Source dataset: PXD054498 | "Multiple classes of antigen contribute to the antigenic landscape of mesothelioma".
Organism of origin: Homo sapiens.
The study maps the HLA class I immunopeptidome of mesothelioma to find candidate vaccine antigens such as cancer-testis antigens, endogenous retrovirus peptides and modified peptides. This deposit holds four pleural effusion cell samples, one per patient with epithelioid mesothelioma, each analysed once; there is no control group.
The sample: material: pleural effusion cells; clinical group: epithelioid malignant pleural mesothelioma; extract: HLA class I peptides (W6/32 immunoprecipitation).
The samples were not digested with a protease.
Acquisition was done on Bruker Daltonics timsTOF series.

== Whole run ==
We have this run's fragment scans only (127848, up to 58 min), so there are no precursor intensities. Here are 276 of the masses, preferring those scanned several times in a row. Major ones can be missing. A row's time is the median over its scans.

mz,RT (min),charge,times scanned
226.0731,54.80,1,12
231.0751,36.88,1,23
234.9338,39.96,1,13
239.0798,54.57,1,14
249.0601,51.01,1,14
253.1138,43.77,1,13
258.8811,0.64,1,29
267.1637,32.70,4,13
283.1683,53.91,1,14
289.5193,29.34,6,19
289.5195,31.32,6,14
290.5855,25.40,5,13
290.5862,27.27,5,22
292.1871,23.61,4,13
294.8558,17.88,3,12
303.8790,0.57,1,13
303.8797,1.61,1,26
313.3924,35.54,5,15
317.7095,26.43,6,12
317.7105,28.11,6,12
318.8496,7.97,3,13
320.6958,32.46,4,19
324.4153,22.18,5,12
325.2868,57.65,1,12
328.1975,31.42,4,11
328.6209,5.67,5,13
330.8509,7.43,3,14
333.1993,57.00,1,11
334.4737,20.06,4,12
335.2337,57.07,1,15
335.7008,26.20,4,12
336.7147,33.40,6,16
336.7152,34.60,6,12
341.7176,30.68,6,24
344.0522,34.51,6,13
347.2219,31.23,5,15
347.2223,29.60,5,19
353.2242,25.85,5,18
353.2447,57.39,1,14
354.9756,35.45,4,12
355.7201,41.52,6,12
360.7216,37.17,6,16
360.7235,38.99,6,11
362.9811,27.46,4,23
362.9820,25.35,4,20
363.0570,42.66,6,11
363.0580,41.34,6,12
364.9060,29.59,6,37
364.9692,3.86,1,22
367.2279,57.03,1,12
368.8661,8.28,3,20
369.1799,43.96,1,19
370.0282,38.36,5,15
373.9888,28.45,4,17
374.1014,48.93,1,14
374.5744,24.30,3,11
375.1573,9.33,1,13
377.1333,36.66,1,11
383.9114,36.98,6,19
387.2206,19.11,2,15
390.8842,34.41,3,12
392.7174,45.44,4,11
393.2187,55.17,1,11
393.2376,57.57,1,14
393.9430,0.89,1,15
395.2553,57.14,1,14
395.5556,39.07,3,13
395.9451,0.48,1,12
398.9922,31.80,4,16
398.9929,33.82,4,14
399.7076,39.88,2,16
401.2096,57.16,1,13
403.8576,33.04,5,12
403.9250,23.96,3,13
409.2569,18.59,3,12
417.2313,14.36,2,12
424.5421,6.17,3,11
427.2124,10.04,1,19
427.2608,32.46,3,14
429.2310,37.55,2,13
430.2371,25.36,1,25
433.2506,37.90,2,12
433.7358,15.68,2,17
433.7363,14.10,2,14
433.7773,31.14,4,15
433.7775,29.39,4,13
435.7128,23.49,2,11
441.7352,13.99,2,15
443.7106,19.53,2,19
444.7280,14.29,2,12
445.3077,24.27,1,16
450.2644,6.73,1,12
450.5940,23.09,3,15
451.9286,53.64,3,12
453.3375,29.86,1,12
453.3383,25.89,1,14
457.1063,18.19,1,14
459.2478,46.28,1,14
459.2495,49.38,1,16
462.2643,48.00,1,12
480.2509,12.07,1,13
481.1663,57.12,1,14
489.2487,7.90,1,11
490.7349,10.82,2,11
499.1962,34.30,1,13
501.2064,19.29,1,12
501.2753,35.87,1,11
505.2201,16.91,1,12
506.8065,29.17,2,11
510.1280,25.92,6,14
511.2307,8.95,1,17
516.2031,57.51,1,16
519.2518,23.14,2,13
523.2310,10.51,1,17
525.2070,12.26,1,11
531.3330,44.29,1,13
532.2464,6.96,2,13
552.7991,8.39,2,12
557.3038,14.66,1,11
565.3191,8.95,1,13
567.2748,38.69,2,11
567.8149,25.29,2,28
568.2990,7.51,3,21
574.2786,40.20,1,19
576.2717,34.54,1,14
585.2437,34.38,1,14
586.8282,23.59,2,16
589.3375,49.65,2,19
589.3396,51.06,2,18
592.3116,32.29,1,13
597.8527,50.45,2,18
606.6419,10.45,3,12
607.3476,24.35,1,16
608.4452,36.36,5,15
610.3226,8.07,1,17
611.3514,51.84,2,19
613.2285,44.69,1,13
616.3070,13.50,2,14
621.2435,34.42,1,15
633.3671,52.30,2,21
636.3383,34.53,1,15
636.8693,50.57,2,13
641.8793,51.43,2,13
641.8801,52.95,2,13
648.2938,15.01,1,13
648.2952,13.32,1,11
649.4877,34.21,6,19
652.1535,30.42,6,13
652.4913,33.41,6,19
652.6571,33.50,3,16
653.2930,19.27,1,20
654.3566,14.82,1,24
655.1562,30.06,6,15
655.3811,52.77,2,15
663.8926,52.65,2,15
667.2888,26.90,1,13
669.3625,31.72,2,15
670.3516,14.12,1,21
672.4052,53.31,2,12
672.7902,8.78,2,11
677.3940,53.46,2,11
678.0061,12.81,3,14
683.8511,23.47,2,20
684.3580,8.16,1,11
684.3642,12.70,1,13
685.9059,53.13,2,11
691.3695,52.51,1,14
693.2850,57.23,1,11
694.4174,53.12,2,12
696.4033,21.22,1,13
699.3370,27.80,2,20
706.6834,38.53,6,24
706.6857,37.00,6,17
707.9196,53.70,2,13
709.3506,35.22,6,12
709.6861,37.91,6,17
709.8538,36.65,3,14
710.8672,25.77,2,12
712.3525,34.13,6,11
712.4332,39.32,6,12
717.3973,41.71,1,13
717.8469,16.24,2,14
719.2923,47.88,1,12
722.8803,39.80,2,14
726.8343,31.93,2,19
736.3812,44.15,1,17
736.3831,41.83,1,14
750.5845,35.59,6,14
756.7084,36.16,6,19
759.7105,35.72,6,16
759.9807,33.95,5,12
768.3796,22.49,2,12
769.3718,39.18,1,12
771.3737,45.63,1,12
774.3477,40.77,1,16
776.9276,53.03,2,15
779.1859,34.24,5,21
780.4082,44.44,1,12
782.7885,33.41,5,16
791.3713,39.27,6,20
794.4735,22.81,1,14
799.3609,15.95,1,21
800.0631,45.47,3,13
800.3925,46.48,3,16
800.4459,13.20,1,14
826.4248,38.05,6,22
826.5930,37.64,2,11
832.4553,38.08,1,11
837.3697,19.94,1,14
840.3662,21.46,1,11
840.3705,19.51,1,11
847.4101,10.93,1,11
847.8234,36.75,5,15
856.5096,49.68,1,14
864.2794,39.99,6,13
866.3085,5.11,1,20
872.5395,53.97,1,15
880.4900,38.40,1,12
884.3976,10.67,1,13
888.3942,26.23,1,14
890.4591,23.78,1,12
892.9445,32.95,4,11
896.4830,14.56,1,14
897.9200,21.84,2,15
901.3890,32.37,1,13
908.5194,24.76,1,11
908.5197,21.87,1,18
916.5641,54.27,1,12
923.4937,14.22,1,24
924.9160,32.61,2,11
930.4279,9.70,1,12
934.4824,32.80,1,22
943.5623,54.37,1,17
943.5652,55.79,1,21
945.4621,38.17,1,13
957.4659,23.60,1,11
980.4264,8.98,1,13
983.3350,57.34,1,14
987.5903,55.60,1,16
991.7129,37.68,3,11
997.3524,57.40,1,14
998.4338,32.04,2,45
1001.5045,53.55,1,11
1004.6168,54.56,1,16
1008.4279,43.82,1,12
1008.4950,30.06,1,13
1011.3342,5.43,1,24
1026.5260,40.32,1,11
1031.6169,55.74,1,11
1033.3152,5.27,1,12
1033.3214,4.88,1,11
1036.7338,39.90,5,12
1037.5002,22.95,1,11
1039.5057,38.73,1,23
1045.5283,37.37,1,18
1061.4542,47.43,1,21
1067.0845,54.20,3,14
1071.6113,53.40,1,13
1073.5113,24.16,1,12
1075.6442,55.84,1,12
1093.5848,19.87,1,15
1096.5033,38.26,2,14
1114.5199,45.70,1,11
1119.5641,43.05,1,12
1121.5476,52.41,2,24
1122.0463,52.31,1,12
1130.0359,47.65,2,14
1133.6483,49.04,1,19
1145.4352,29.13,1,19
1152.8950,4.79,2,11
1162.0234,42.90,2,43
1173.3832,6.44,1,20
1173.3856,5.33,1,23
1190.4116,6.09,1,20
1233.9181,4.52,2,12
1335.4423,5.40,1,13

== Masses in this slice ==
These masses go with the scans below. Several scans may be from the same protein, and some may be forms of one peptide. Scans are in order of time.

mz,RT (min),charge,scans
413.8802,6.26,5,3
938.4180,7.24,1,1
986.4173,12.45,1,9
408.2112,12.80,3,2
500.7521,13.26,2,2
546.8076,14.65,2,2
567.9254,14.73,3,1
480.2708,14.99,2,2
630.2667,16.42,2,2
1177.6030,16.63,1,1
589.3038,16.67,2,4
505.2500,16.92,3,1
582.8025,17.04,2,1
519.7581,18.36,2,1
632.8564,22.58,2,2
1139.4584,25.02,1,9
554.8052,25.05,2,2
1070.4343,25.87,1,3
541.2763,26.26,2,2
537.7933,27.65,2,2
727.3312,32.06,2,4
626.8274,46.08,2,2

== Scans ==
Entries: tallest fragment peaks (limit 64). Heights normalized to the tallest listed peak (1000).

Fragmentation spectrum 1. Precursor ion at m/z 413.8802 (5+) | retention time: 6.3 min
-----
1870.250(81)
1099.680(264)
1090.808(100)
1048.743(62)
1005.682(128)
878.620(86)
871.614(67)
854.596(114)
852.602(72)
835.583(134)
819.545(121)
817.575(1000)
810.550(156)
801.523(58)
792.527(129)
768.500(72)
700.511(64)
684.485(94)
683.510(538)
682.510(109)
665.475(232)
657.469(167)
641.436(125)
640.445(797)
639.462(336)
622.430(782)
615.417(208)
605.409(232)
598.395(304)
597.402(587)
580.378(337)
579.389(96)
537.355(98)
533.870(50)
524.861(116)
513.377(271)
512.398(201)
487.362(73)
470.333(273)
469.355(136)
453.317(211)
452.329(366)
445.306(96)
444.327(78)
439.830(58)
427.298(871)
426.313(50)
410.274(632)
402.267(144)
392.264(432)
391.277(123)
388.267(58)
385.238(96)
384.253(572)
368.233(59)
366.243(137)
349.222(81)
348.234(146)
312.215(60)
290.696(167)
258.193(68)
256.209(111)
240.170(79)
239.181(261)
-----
Candidate peptides: not identified

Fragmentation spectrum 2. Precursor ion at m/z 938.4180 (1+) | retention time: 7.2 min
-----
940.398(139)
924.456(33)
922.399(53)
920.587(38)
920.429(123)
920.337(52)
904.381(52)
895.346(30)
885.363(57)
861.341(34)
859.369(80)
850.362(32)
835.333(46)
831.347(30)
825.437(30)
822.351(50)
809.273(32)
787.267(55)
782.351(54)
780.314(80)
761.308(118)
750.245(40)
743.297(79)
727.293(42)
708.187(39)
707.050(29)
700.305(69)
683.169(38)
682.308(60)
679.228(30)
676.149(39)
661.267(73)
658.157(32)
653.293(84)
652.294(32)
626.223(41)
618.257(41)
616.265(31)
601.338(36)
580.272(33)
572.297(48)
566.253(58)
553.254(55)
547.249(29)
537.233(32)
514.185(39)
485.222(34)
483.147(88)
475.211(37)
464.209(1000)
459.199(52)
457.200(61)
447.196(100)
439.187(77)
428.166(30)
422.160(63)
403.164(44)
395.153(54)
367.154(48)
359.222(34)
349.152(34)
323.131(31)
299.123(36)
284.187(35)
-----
Candidate peptides:
1. GTQSTPQGY | 0.98
From: RNA-binding protein FUS (FUS, P35637)
Ion assignments:
| m/z | ion |
|---|---|
| 464.209 | y4 |
| 920.429 | prec-H2O |
| 447.196 | y4-NH3 |
| 780.314 | y7 |
| 700.305 | b7 |
| 457.200 | b5-H2O |
| 682.308 | b7-H2O |
| 367.154 | y3 |
| 475.211 | b5 |
| 349.152 | y3-H2O |
| 652.294 | y6 |
| 547.249 | y5-H2O |

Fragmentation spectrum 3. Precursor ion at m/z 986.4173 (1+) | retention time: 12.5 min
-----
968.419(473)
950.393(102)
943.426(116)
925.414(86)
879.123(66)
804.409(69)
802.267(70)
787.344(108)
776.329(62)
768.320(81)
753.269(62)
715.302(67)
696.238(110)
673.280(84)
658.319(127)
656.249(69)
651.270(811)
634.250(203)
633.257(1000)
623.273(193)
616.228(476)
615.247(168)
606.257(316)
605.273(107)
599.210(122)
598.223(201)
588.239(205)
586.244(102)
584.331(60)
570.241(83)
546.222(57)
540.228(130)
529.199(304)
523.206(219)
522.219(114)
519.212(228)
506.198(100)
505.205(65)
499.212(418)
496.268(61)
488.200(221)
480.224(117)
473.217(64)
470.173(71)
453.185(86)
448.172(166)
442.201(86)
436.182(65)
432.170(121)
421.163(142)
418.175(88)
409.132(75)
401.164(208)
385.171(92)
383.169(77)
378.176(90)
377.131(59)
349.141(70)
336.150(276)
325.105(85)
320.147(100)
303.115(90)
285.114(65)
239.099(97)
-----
Candidate peptides:
1. GQQSSYPGY | 0.99
From: RNA-binding protein FUS (FUS, P35637)
Ion assignments:
| m/z | ion |
|---|---|
| 633.257 | b6-H2O |
| 651.270 | b6 |
| 968.419 | prec-H2O |
| 499.212 | y4 |
| 336.150 | y3 |
| 488.200 | b5 |
| 401.164 | b4 |
| 634.250 | b6-NH3 |
| 623.273 | a6 |
| 787.344 | b8-H2O |
| 586.244 | y5 |
| 239.099 | y2 |
| 673.280 | y6 |
| 383.169 | b4-H2O |

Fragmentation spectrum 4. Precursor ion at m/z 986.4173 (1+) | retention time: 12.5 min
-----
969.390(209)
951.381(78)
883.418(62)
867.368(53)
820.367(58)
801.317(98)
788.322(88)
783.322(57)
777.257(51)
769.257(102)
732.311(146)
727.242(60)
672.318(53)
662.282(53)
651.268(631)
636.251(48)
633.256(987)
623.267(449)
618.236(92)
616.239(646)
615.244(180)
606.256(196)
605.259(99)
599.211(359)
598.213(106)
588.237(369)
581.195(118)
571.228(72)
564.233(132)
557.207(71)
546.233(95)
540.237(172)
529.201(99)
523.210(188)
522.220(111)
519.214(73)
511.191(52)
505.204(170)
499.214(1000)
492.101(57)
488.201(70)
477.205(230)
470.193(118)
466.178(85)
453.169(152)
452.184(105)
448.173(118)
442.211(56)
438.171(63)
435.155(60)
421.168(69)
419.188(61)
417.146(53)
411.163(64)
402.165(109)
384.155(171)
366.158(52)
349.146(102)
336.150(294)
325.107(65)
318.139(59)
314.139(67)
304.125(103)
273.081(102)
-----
Candidate peptides:
1. YGQQSSYPG | 0.70
2. GQQSSYPGY | 0.20
Ion assignments for the leading candidate:
| m/z | ion |
|---|---|
| 633.256 | b6-H2O |
| 651.268 | b6 |
| 623.267 | a6 |
| 336.150 | y3 |
| 477.205 | b4 |
| 969.390 | prec-NH3 |
| 564.233 | b5 |
| 349.146 | b3 |
| 546.233 | b5-H2O |
| 314.139 | internal GQQ |
| 318.139 | y3-H2O |

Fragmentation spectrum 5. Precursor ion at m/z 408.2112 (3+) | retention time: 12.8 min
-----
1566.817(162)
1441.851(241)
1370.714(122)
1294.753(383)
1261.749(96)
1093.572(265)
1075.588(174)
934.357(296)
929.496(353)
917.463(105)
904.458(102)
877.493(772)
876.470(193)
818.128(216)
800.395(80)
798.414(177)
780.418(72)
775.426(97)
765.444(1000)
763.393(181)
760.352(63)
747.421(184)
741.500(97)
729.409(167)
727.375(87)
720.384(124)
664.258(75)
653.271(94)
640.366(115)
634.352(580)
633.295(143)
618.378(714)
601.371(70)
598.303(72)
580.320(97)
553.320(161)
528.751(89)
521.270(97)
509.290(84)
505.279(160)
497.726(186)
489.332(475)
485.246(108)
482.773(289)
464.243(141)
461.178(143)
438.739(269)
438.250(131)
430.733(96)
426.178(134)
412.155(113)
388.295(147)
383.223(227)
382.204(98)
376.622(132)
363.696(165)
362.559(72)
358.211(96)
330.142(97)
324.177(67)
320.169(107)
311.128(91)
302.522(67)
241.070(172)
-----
Candidate peptides:
1. EEAQFETKKL | 0.99
From: Selenoprotein F (SELENOF, O60613)
Ion assignments:
| m/z | ion |
|---|---|
| 765.444 | y6 |
| 618.378 | y5 |
| 489.332 | y4 |
| 482.773 | y8++ |
| 438.739 | y7-NH3++ |
| 1093.572 | y9 |
| 383.223 | y6++ |
| 876.470 | y7-NH3 |
| 747.421 | y6-H2O |
| 1075.588 | y9-H2O |
| 388.295 | y3 |
| 438.250 | y7-H2O++ |
| 330.142 | b3 |
| 601.371 | y5-NH3 |

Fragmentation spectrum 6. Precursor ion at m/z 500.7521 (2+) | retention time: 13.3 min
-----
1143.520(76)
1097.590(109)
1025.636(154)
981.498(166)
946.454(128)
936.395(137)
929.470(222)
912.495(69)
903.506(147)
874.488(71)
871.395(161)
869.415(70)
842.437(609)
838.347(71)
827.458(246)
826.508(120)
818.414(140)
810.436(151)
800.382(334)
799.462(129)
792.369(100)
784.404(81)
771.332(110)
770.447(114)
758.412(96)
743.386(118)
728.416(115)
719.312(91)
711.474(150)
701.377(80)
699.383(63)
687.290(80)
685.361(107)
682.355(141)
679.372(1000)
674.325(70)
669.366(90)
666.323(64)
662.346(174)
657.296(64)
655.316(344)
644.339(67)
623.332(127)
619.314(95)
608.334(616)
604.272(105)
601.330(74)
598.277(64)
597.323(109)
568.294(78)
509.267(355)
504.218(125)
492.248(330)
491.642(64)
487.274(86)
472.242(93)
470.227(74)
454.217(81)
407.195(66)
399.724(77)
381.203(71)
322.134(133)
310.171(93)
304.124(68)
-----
Candidate peptides:
1. ASYAVQAKY | 0.99
From: Radixin (RDX, P35241) (or a close relative)
Ion assignments:
| m/z | ion |
|---|---|
| 679.372 | y6 |
| 608.334 | y5 |
| 842.437 | y7 |
| 509.267 | y4 |
| 492.248 | b5 |
| 929.470 | y8 |
| 662.346 | y6-NH3 |
| 322.134 | b3 |
| 310.171 | y2 |
| 381.203 | y3 |
| 674.325 | b7-NH3 |
| 304.124 | b3-H2O |

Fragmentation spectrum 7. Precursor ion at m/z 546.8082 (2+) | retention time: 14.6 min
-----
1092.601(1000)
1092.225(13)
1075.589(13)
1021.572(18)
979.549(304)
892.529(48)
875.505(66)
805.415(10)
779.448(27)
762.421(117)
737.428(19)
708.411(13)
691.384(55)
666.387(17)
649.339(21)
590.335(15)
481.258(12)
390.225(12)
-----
Candidate peptides:
1. AEIATYRRL | 0.99
From: Keratin, type I cytoskeletal 18 (KRT18, P05783) (or a close relative)
Ion assignments:
| m/z | ion |
|---|---|
| 1092.601 | prec |
| 762.421 | y6-NH3 |
| 875.505 | y7-NH3 |
| 691.384 | y5-NH3 |
| 892.529 | y7 |
| 779.448 | y6 |
| 1021.572 | y8 |
| 590.335 | y4-NH3 |
| 708.411 | y5 |
| 481.258 | b8++ |
| 390.225 | y6++ |
| 805.415 | b7 |

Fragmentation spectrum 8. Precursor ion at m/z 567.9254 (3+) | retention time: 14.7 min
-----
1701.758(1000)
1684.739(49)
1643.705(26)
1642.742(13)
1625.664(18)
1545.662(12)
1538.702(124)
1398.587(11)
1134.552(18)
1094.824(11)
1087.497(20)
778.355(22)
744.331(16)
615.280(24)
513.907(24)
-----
Candidate peptides:
1. RFYGRDYEYNRY | 0.90
From: Heterogeneous nuclear ribonucleoprotein U-like protein 2 (HNRNPUL2, Q1KMD3)
Ion assignments:
| m/z | ion |
|---|---|
| 1701.758 | prec |
| 615.280 | y4 |
| 778.355 | b6-NH3 |
| 1087.497 | b8 |
| 744.331 | y5 |
| 1545.662 | y11 |
| 1398.587 | y10 |

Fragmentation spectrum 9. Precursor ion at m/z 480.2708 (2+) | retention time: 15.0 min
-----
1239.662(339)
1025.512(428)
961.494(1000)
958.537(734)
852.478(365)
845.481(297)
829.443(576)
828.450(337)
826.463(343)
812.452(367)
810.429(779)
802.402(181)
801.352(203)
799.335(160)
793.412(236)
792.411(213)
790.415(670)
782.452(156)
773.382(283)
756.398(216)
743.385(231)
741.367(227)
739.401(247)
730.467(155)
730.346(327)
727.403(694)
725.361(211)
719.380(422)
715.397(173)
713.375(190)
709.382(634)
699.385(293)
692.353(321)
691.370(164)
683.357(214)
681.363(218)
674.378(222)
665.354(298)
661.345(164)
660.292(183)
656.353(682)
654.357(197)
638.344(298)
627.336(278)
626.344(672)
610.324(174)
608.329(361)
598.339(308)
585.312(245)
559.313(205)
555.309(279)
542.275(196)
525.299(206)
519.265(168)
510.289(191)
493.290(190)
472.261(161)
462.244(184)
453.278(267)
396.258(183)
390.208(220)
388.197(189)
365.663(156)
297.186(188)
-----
Candidate peptides:
1. APKVETTTL | 0.90
From: Syndecan-2 (SDC2, P34741)
Ion assignments:
| m/z | ion |
|---|---|
| 810.429 | b8-H2O |
| 727.403 | b7 |
| 656.353 | internal PKVETT |
| 626.344 | b6 |
| 709.382 | b7-H2O |
| 608.329 | b6-H2O |
| 828.450 | b8 |
| 555.309 | internal PKVET |
| 525.299 | b5 |
| 297.186 | b3 |
| 396.258 | b4 |

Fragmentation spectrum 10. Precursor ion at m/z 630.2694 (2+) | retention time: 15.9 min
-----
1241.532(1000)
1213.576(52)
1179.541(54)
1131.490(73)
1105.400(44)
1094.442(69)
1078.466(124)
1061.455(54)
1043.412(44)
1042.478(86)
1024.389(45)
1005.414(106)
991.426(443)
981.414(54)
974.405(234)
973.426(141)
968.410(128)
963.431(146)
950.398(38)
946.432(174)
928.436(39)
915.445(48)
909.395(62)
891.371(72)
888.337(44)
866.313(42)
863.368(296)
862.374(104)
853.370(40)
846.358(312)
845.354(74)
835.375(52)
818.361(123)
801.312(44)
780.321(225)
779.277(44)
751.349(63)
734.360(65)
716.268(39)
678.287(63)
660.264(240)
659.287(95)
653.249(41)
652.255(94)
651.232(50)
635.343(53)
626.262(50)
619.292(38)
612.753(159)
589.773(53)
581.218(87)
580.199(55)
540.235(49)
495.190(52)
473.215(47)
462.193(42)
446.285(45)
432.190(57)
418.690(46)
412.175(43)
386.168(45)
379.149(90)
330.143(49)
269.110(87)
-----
Candidate peptides:
1. QYNRDWQSY | 0.99
From: Heterogeneous nuclear ribonucleoprotein U-like protein 2 (HNRNPUL2, Q1KMD3)
Ion assignments:
| m/z | ion |
|---|---|
| 991.426 | b7 |
| 863.368 | b6 |
| 660.264 | b5-NH3 |
| 974.405 | b7-NH3 |
| 963.431 | a7 |
| 968.410 | y7 |
| 1078.466 | b8 |
| 659.287 | b5-H2O |
| 269.110 | y2 |
| 845.354 | b6-H2O |
| 432.190 | b6++ |
| 835.375 | a6 |
| 330.143 | b5-H2O++ |
| 386.168 | internal NRD |
| 950.398 | y7-H2O |

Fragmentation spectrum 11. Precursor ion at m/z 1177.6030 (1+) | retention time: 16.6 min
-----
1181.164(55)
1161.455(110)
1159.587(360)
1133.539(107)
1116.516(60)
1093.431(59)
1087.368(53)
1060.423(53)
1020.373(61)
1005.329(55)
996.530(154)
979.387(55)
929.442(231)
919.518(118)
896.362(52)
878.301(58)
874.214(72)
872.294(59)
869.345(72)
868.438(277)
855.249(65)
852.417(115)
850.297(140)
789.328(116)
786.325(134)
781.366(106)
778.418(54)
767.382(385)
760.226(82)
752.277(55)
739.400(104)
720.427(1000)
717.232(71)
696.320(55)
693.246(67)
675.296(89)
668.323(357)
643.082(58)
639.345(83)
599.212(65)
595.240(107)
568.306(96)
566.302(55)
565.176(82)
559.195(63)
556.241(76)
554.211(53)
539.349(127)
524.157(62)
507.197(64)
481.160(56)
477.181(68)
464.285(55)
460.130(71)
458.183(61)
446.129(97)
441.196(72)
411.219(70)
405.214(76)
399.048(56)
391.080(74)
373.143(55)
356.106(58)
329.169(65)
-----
Candidate peptides:
1. EEAQPIVTKY | 0.99
From: Heterogeneous nuclear ribonucleoprotein U-like protein 2 (HNRNPUL2, Q1KMD3)
Ion assignments:
| m/z | ion |
|---|---|
| 720.427 | y6 |
| 767.382 | b7 |
| 1159.587 | prec-H2O |
| 668.323 | b6 |
| 868.438 | b8 |
| 996.530 | b9 |
| 539.349 | internal PIVTK |
| 919.518 | y8 |
| 739.400 | a7 |
| 411.219 | y3 |
| 458.183 | b4 |

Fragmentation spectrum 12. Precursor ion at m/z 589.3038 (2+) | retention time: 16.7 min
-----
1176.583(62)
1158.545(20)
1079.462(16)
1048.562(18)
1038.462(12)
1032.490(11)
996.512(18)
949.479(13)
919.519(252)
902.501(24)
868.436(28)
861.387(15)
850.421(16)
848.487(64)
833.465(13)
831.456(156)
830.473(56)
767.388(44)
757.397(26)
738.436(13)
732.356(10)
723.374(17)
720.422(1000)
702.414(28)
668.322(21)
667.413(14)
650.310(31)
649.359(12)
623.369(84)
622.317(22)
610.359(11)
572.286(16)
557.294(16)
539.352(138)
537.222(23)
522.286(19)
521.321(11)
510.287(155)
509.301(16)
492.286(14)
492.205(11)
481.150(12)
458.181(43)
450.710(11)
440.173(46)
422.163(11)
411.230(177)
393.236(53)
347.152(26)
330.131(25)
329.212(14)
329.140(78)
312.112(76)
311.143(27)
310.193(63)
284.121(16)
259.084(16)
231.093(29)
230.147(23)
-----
The same neutral mass as scan 11, at another charge and at about the same time. Shared peaks include scan 11's b4, b6, b7, b8, b9, y3, y6 and y8.
Candidate peptides:
1. EEAQPIVTKY | 0.99
From: Heterogeneous nuclear ribonucleoprotein U-like protein 2 (HNRNPUL2, Q1KMD3)
Ion assignments:
| m/z | ion |
|---|---|
| 720.422 | y6 |
| 919.519 | y8 |
| 411.230 | y3 |
| 831.456 | y7-NH3 |
| 510.287 | y4 |
| 539.352 | internal PIVTK |
| 623.369 | y5 |
| 329.140 | internal EAQ |
| 312.112 | b3-H2O |
| 848.487 | y7 |
| 830.473 | y7-H2O |
| 440.173 | b4-H2O |
| 767.388 | b7 |
| 458.181 | b4 |
| 650.310 | b6-H2O |
| 231.093 | a2 |
| 702.414 | y6-H2O |
| 868.436 | b8 |
| 330.131 | b3 |
| 902.501 | y8-NH3 |
| 230.147 | internal TK |
| 537.222 | b5-H2O |
| 668.322 | b6 |
| 996.512 | b9 |
| 1048.562 | y9 |
| 850.421 | b8-H2O |
| 259.084 | b2 |
| 329.212 | internal VTK |
| 492.286 | y4-H2O |

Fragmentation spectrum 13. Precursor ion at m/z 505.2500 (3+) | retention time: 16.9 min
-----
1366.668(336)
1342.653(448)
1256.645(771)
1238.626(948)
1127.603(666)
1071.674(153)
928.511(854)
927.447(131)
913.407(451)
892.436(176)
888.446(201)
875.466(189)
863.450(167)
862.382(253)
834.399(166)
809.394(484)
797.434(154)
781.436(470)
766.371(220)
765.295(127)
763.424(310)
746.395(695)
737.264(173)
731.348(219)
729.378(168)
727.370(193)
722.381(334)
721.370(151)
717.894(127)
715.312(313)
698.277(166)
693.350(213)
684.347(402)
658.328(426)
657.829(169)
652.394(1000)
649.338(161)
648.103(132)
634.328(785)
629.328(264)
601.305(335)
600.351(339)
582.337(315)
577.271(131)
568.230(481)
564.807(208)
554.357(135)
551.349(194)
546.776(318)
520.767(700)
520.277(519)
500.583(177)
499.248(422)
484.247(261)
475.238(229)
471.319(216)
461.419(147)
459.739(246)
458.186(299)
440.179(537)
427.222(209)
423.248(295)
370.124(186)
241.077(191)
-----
Candidate peptides:
1. QEEAQFETKKLY | 0.99
From: Selenoprotein F (SELENOF, O60613)
Ion assignments:
| m/z | ion |
|---|---|
| 652.394 | y5 |
| 1238.626 | y10-H2O |
| 928.511 | y7 |
| 1256.645 | y10 |
| 1127.603 | y9 |
| 440.179 | b4-H2O |
| 520.277 | y8-NH3++ |
| 568.230 | b5-H2O |
| 781.436 | y6 |
| 658.328 | b11-NH3++ |
| 499.248 | prec-H2O+++ |
| 684.347 | y11-H2O++ |
| 601.305 | b10-H2O++ |
| 715.312 | b6-H2O |
| 763.424 | y6-H2O |
| 458.186 | b4 |
| 423.248 | y3 |
| 471.319 | internal TKKL |
| 693.350 | y11++ |
| 551.349 | y4 |
| 241.077 | b2-NH3 |
| 370.124 | b3-NH3 |
| 657.829 | b11-H2O++ |

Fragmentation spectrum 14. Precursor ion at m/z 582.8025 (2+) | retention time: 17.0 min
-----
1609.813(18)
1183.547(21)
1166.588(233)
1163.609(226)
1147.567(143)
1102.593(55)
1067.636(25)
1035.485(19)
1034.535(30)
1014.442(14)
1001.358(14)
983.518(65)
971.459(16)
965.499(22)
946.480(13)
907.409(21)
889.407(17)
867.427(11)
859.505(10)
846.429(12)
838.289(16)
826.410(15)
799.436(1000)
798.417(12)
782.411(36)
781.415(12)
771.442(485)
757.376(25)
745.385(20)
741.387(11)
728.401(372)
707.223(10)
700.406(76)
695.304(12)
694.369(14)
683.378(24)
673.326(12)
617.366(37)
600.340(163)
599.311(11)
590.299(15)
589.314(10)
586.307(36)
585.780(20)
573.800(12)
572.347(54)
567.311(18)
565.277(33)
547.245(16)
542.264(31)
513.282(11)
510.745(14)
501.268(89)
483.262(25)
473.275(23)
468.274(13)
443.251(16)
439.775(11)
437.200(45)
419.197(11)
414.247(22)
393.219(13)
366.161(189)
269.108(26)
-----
Candidate peptides:
1. RSLGSVQAPSY | 0.99
From: Keratin, type I cytoskeletal 18 (KRT18, P05783) (or a close relative)
Ion assignments:
| m/z | ion |
|---|---|
| 799.436 | b8 |
| 771.442 | a8 |
| 728.401 | b7 |
| 366.161 | y3 |
| 600.340 | b6 |
| 501.268 | b5 |
| 700.406 | a7 |
| 983.518 | b10 |
| 572.347 | a6 |
| 437.200 | y4 |
| 782.411 | b8-NH3 |
| 269.108 | y2 |
| 483.262 | b5-H2O |
| 473.275 | a5 |
| 965.499 | b10-H2O |
| 414.247 | b4 |
| 547.245 | y5-H2O |
| 573.800 | prec-H2O++ |
| 781.415 | b8-H2O |
| 419.197 | y4-H2O |

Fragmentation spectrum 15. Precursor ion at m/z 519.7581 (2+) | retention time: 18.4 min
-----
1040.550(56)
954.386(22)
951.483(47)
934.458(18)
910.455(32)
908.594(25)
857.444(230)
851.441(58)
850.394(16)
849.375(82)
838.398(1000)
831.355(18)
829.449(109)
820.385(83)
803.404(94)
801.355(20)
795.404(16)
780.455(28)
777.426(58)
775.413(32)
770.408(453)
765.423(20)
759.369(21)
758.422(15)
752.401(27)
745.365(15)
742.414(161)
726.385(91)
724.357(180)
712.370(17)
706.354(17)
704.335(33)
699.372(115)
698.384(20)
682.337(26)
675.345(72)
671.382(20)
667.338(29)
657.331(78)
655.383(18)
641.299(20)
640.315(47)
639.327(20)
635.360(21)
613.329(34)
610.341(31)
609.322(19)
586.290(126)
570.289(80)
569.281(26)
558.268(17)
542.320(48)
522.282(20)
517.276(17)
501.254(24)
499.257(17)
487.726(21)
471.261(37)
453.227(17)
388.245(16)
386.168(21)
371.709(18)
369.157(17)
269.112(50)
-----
Candidate peptides:
1. SLNDRLASY | 0.99
From: Keratin, type I cytoskeletal 18 (KRT18, P05783) (or a close relative)
Ion assignments:
| m/z | ion |
|---|---|
| 838.398 | y7 |
| 770.408 | b7 |
| 857.444 | b8 |
| 724.357 | y6 |
| 742.414 | a7 |
| 586.290 | b5 |
| 699.372 | b6 |
| 829.449 | a8 |
| 820.385 | y7-H2O |
| 269.112 | y2 |
| 951.483 | y8 |
| 752.401 | b7-H2O |
| 671.382 | a6 |
| 934.458 | y8-NH3 |
| 453.227 | y4 |
| 499.257 | internal LNDR |

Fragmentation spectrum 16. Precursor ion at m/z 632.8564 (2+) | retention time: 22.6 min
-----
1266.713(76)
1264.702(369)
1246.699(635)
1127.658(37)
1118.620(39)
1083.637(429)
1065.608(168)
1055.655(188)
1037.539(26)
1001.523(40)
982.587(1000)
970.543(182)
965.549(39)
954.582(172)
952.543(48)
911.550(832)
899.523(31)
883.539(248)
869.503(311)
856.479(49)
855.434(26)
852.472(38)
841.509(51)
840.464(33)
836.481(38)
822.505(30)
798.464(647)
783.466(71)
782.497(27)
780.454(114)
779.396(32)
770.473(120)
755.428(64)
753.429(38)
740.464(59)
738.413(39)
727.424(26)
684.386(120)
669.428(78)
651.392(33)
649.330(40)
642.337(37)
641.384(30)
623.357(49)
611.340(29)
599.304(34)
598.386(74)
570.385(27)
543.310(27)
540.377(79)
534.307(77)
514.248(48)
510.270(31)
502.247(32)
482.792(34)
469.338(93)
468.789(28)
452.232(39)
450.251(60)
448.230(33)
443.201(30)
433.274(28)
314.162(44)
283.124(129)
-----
Candidate peptides:
1. KVKLEAEIATY | 0.99
From: Keratin, type I cytoskeletal 18 (KRT18, P05783) (or a close relative)
Ion assignments:
| m/z | ion |
|---|---|
| 982.587 | b9 |
| 911.550 | b8 |
| 798.464 | b7 |
| 1083.637 | b10 |
| 1264.702 | prec |
| 954.582 | a9 |
| 1065.608 | b10-H2O |
| 283.124 | y2 |
| 770.473 | a7 |
| 780.454 | b7-H2O |
| 469.338 | b4 |
| 669.428 | b6 |
| 598.386 | b5 |
| 965.549 | b9-NH3 |
| 1118.620 | y10-H2O |
| 482.792 | b9-H2O++ |
| 510.270 | y9-H2O++ |
| 570.385 | a5 |
| 1037.539 | y9 |

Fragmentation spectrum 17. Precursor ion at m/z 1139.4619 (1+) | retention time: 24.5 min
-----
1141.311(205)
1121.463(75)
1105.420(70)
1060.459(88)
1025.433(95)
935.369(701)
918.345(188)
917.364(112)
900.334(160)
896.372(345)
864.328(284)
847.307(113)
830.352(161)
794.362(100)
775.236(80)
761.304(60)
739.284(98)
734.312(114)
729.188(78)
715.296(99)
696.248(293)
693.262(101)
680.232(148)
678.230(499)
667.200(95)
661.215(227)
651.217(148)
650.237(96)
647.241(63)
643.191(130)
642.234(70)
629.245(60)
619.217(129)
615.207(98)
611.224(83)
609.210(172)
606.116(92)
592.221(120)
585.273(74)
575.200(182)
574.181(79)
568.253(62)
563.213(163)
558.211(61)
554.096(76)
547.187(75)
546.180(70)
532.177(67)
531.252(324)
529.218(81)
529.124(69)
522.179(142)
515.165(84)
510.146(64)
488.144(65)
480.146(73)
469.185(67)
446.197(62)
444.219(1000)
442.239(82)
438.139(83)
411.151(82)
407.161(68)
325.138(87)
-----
Candidate peptides:
1. NEYDSSPAAW | 0.99
From: ATP-dependent DNA helicase Q1 (RECQL, P46063)
Ion assignments:
| m/z | ion |
|---|---|
| 444.219 | y4 |
| 935.369 | b9 |
| 678.230 | b6-H2O |
| 896.372 | y8 |
| 531.252 | y5 |
| 696.248 | b6 |
| 864.328 | b8 |
| 918.345 | b9-NH3 |
| 609.210 | b5 |
| 522.179 | b4 |
| 847.307 | b8-NH3 |
| 917.364 | b9-H2O |
| 715.296 | y7-H2O |
| 1121.463 | prec-H2O |

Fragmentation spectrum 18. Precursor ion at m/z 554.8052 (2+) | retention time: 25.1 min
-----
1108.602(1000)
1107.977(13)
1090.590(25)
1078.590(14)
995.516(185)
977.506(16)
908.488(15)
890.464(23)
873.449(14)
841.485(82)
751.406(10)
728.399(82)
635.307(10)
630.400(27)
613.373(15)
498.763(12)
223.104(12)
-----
Candidate peptides:
1. SYLDRVRSL | 0.99
From: Keratin, type I cytoskeletal 18 (KRT18, P05783) (or a close relative)
Ion assignments:
| m/z | ion |
|---|---|
| 1108.602 | prec |
| 728.399 | y6-NH3 |
| 841.485 | y7-NH3 |
| 630.400 | y5 |
| 890.464 | b7 |
| 977.506 | b8 |
| 613.373 | y5-NH3 |
| 873.449 | b7-NH3 |
| 223.104 | a2 |
| 635.307 | b5 |

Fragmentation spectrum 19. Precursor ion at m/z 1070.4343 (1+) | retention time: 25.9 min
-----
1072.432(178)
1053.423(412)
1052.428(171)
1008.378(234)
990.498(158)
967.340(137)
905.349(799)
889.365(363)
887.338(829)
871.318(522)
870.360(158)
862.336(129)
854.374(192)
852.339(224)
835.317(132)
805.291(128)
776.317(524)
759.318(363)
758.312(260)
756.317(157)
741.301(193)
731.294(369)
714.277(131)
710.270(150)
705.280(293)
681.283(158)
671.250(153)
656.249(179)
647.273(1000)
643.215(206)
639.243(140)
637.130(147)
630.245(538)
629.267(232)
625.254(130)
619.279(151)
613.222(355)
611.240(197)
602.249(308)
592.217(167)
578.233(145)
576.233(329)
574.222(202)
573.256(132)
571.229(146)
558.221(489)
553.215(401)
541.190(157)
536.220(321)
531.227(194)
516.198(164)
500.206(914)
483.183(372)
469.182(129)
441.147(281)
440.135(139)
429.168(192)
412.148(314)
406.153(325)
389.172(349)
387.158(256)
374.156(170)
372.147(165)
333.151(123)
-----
Candidate peptides:
1. AENGQFEEF | 0.99
From: Heterogeneous nuclear ribonucleoprotein U-like protein 2 (HNRNPUL2, Q1KMD3)
Ion assignments:
| m/z | ion |
|---|---|
| 647.273 | b6 |
| 500.206 | b5 |
| 887.338 | b8-H2O |
| 905.349 | b8 |
| 630.245 | b6-NH3 |
| 776.317 | b7 |
| 1053.423 | prec-NH3 |
| 553.215 | y4-H2O |
| 483.183 | b5-NH3 |
| 406.153 | y3-H2O |
| 758.312 | b7-H2O |
| 629.267 | b6-H2O |
| 852.339 | y7-H2O |
| 429.168 | internal ENGQ |
| 1052.428 | prec-H2O |
| 372.147 | b4 |
| 681.283 | y5-H2O |
| 870.360 | y7 |
| 756.317 | y6 |
| 619.279 | a6 |
| 571.229 | y4 |
| 333.151 | internal GQF |

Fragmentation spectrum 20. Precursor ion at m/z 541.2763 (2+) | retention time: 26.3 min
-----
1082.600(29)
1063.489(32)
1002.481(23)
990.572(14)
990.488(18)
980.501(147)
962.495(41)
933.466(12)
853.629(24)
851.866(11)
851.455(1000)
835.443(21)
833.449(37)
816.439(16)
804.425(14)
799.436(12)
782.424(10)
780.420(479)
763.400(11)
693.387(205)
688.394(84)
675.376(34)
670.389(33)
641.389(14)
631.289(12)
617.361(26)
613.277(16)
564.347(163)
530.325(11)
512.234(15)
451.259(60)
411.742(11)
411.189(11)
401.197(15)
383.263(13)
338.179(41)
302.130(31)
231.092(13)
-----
Candidate peptides:
1. TEASELLRY | 0.99
From: Protein unc-13 homolog D (UNC13D, Q70J99)
Ion assignments:
| m/z | ion |
|---|---|
| 851.455 | y7 |
| 780.420 | y6 |
| 693.387 | y5 |
| 564.347 | y4 |
| 980.501 | y8 |
| 451.259 | y3 |
| 338.179 | y2 |
| 962.495 | y8-H2O |
| 833.449 | y7-H2O |
| 675.376 | y5-H2O |
| 302.130 | b3 |
| 613.277 | b6-H2O |
| 401.197 | internal ASEL |
| 231.092 | b2 |
| 631.289 | b6 |
| 763.400 | y6-NH3 |

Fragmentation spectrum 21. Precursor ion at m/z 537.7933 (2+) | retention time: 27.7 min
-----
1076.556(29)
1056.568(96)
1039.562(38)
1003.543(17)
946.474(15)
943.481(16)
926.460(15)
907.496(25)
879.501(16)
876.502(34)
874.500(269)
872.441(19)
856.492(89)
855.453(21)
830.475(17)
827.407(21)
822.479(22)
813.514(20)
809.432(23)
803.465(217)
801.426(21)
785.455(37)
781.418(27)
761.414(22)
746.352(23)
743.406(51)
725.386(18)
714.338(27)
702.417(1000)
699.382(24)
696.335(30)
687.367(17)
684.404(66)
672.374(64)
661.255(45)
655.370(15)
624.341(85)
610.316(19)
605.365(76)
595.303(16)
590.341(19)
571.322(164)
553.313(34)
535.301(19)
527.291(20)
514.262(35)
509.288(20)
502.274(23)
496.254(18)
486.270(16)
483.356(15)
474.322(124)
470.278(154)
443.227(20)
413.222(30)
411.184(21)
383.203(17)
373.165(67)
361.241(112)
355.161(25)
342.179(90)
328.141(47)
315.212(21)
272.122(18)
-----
Candidate peptides:
1. AEATPMLKTL | 0.99
From: CYFIP-related Rac1 interactor A (CYRIA, Q9H0Q0) (or a close relative)
Ion assignments:
| m/z | ion |
|---|---|
| 702.417 | y6 |
| 874.500 | y8 |
| 803.465 | y7 |
| 571.322 | internal PMLKT |
| 470.278 | internal PMLK |
| 474.322 | y4 |
| 361.241 | y3 |
| 342.179 | internal PML |
| 856.492 | y8-H2O |
| 605.365 | y5 |
| 373.165 | b4 |
| 684.404 | y6-H2O |
| 785.455 | y7-H2O |
| 696.335 | b7-H2O |
| 714.338 | b7 |
| 355.161 | b4-H2O |
| 502.274 | y9++ |
| 443.227 | internal TPML |
| 272.122 | b3 |
| 1003.543 | y9 |
| 943.481 | b9 |
| 926.460 | b9-NH3 |

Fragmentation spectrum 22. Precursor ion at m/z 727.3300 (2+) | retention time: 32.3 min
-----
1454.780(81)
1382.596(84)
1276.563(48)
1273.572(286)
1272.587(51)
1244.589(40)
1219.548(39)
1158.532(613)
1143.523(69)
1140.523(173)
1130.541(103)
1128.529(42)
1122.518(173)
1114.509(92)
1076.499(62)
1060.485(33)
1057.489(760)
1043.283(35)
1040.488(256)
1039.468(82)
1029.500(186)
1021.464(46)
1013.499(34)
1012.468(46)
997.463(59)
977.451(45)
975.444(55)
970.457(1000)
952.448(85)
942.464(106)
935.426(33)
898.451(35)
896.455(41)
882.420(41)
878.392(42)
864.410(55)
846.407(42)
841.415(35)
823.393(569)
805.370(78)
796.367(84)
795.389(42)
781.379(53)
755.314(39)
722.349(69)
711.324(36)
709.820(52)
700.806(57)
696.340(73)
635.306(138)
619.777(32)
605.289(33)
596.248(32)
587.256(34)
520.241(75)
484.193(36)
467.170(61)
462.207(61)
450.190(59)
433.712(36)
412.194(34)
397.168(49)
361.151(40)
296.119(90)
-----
Candidate peptides:
1. (+42.01)-SFTTRSTFSTNY | 0.99
From: Keratin, type I cytoskeletal 18 (KRT18, P05783) (or a close relative)
Ion assignments:
| m/z | ion |
|---|---|
| 970.457 | b8 |
| 1057.489 | b9 |
| 1158.532 | b10 |
| 823.393 | b7 |
| 1040.488 | b9-NH3 |
| 1029.500 | a9 |
| 1140.523 | b10-H2O |
| 635.306 | b5 |
| 942.464 | a8 |
| 1130.541 | a10 |
| 296.119 | y2 |
| 952.448 | b8-H2O |
| 1039.468 | b9-H2O |
| 805.370 | b7-H2O |
| 520.241 | b9-H2O++ |
| 722.349 | b6 |
| 1076.499 | y9 |
| 467.170 | y4-NH3 |
| 450.190 | internal FSTN |
| 975.444 | y8 |
| 1272.587 | b11 |
| 397.168 | y3 |
| 795.389 | a7 |
| 1244.589 | a11 |
| 484.193 | y4 |
| 412.194 | b7++ |

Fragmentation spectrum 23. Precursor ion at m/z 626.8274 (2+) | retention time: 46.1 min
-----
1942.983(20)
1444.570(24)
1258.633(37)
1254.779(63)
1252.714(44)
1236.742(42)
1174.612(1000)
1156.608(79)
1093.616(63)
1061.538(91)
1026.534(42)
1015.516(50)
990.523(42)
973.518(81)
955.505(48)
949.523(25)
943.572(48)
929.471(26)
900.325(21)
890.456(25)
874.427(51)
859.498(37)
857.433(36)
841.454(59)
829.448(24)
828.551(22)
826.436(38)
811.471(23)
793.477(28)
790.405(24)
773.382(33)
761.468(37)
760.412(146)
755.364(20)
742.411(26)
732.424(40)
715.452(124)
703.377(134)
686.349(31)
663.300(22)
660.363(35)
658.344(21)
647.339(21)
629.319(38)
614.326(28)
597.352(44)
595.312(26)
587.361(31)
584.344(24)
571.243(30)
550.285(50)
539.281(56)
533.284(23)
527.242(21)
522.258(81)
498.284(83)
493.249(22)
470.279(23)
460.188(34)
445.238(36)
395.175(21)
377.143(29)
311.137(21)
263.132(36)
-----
Candidate peptides:
1. VYVTSPLVNNF | 0.99
From: Vacuolar protein sorting-associated protein 37A (VPS37A, Q8NEZ2)
Ion assignments:
| m/z | ion |
|---|---|
| 760.412 | b7 |
| 703.377 | y6 |
| 973.518 | b9 |
| 841.454 | b8-H2O |
| 874.427 | y8-NH3 |
| 550.285 | b5 |
| 955.505 | b9-H2O |
| 990.523 | y9 |
| 732.424 | a7 |
| 629.319 | b6-H2O |
| 859.498 | b8 |
| 445.238 | b4-H2O |
| 263.132 | b2 |
| 773.382 | y7-NH3 |
| 686.349 | y6-NH3 |
| 377.143 | y3-NH3 |
| 742.411 | b7-H2O |
| 790.405 | y7 |
| 493.249 | y4 |
| 647.339 | b6 |

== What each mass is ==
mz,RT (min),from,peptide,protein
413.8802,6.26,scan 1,unknown,-
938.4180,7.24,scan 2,GTQSTPQGY,FUS
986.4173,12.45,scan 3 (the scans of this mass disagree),GQQSSYPGY,FUS
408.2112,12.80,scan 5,EEAQFETKKL,SELENOF
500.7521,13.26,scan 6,ASYAVQAKY,RDX (or a close relative)
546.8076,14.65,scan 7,AEIATYRRL,KRT18 (or a close relative)
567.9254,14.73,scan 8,RFYGRDYEYNRY,HNRNPUL2
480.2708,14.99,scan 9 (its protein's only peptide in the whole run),APKVETTTL,SDC2 (rests on one peptide)
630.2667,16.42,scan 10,QYNRDWQSY,HNRNPUL2
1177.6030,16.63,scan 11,EEAQPIVTKY,HNRNPUL2
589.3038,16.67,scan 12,EEAQPIVTKY,HNRNPUL2
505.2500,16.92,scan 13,QEEAQFETKKLY,SELENOF
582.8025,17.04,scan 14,RSLGSVQAPSY,KRT18 (or a close relative)
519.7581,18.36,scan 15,SLNDRLASY,KRT18 (or a close relative)
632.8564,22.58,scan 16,KVKLEAEIATY,KRT18 (or a close relative)
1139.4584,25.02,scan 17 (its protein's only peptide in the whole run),NEYDSSPAAW,RECQL (rests on one peptide)
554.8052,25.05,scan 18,SYLDRVRSL,KRT18 (or a close relative)
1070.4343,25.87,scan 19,AENGQFEEF,HNRNPUL2
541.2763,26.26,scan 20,TEASELLRY,UNC13D
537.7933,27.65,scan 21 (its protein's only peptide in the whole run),AEATPMLKTL,CYRIA (or a close relative) (rests on one peptide)
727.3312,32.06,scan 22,(+42.01)-SFTTRSTFSTNY,KRT18 (or a close relative)
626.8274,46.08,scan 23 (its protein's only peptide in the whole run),VYVTSPLVNNF,VPS37A (rests on one peptide)

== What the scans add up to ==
- Scans 2 and 3: 2 peptides of RNA-binding protein FUS (FUS, P35637). These scans cover residues 67-75 and 92-100 of its 526 residues.
- Scans 5 and 13: 2 peptides of Selenoprotein F (SELENOF, O60613). These scans cover residues 75-86 of its 165 residues.
- Scans 7, 14, 15, 16, 18 and 22: 6 peptides of Keratin, type I cytoskeletal 18 (KRT18, P05783). These scans cover residues 2-24, 86-101 and 370-383 of its 430 residues.
- Scans 8, 10, 11, 12 and 19: 4 peptides of Heterogeneous nuclear ribonucleoprotein U-like protein 2 (HNRNPUL2, Q1KMD3). These scans cover residues 343-351, 616-625, 700-711 and 717-725 of its 747 residues.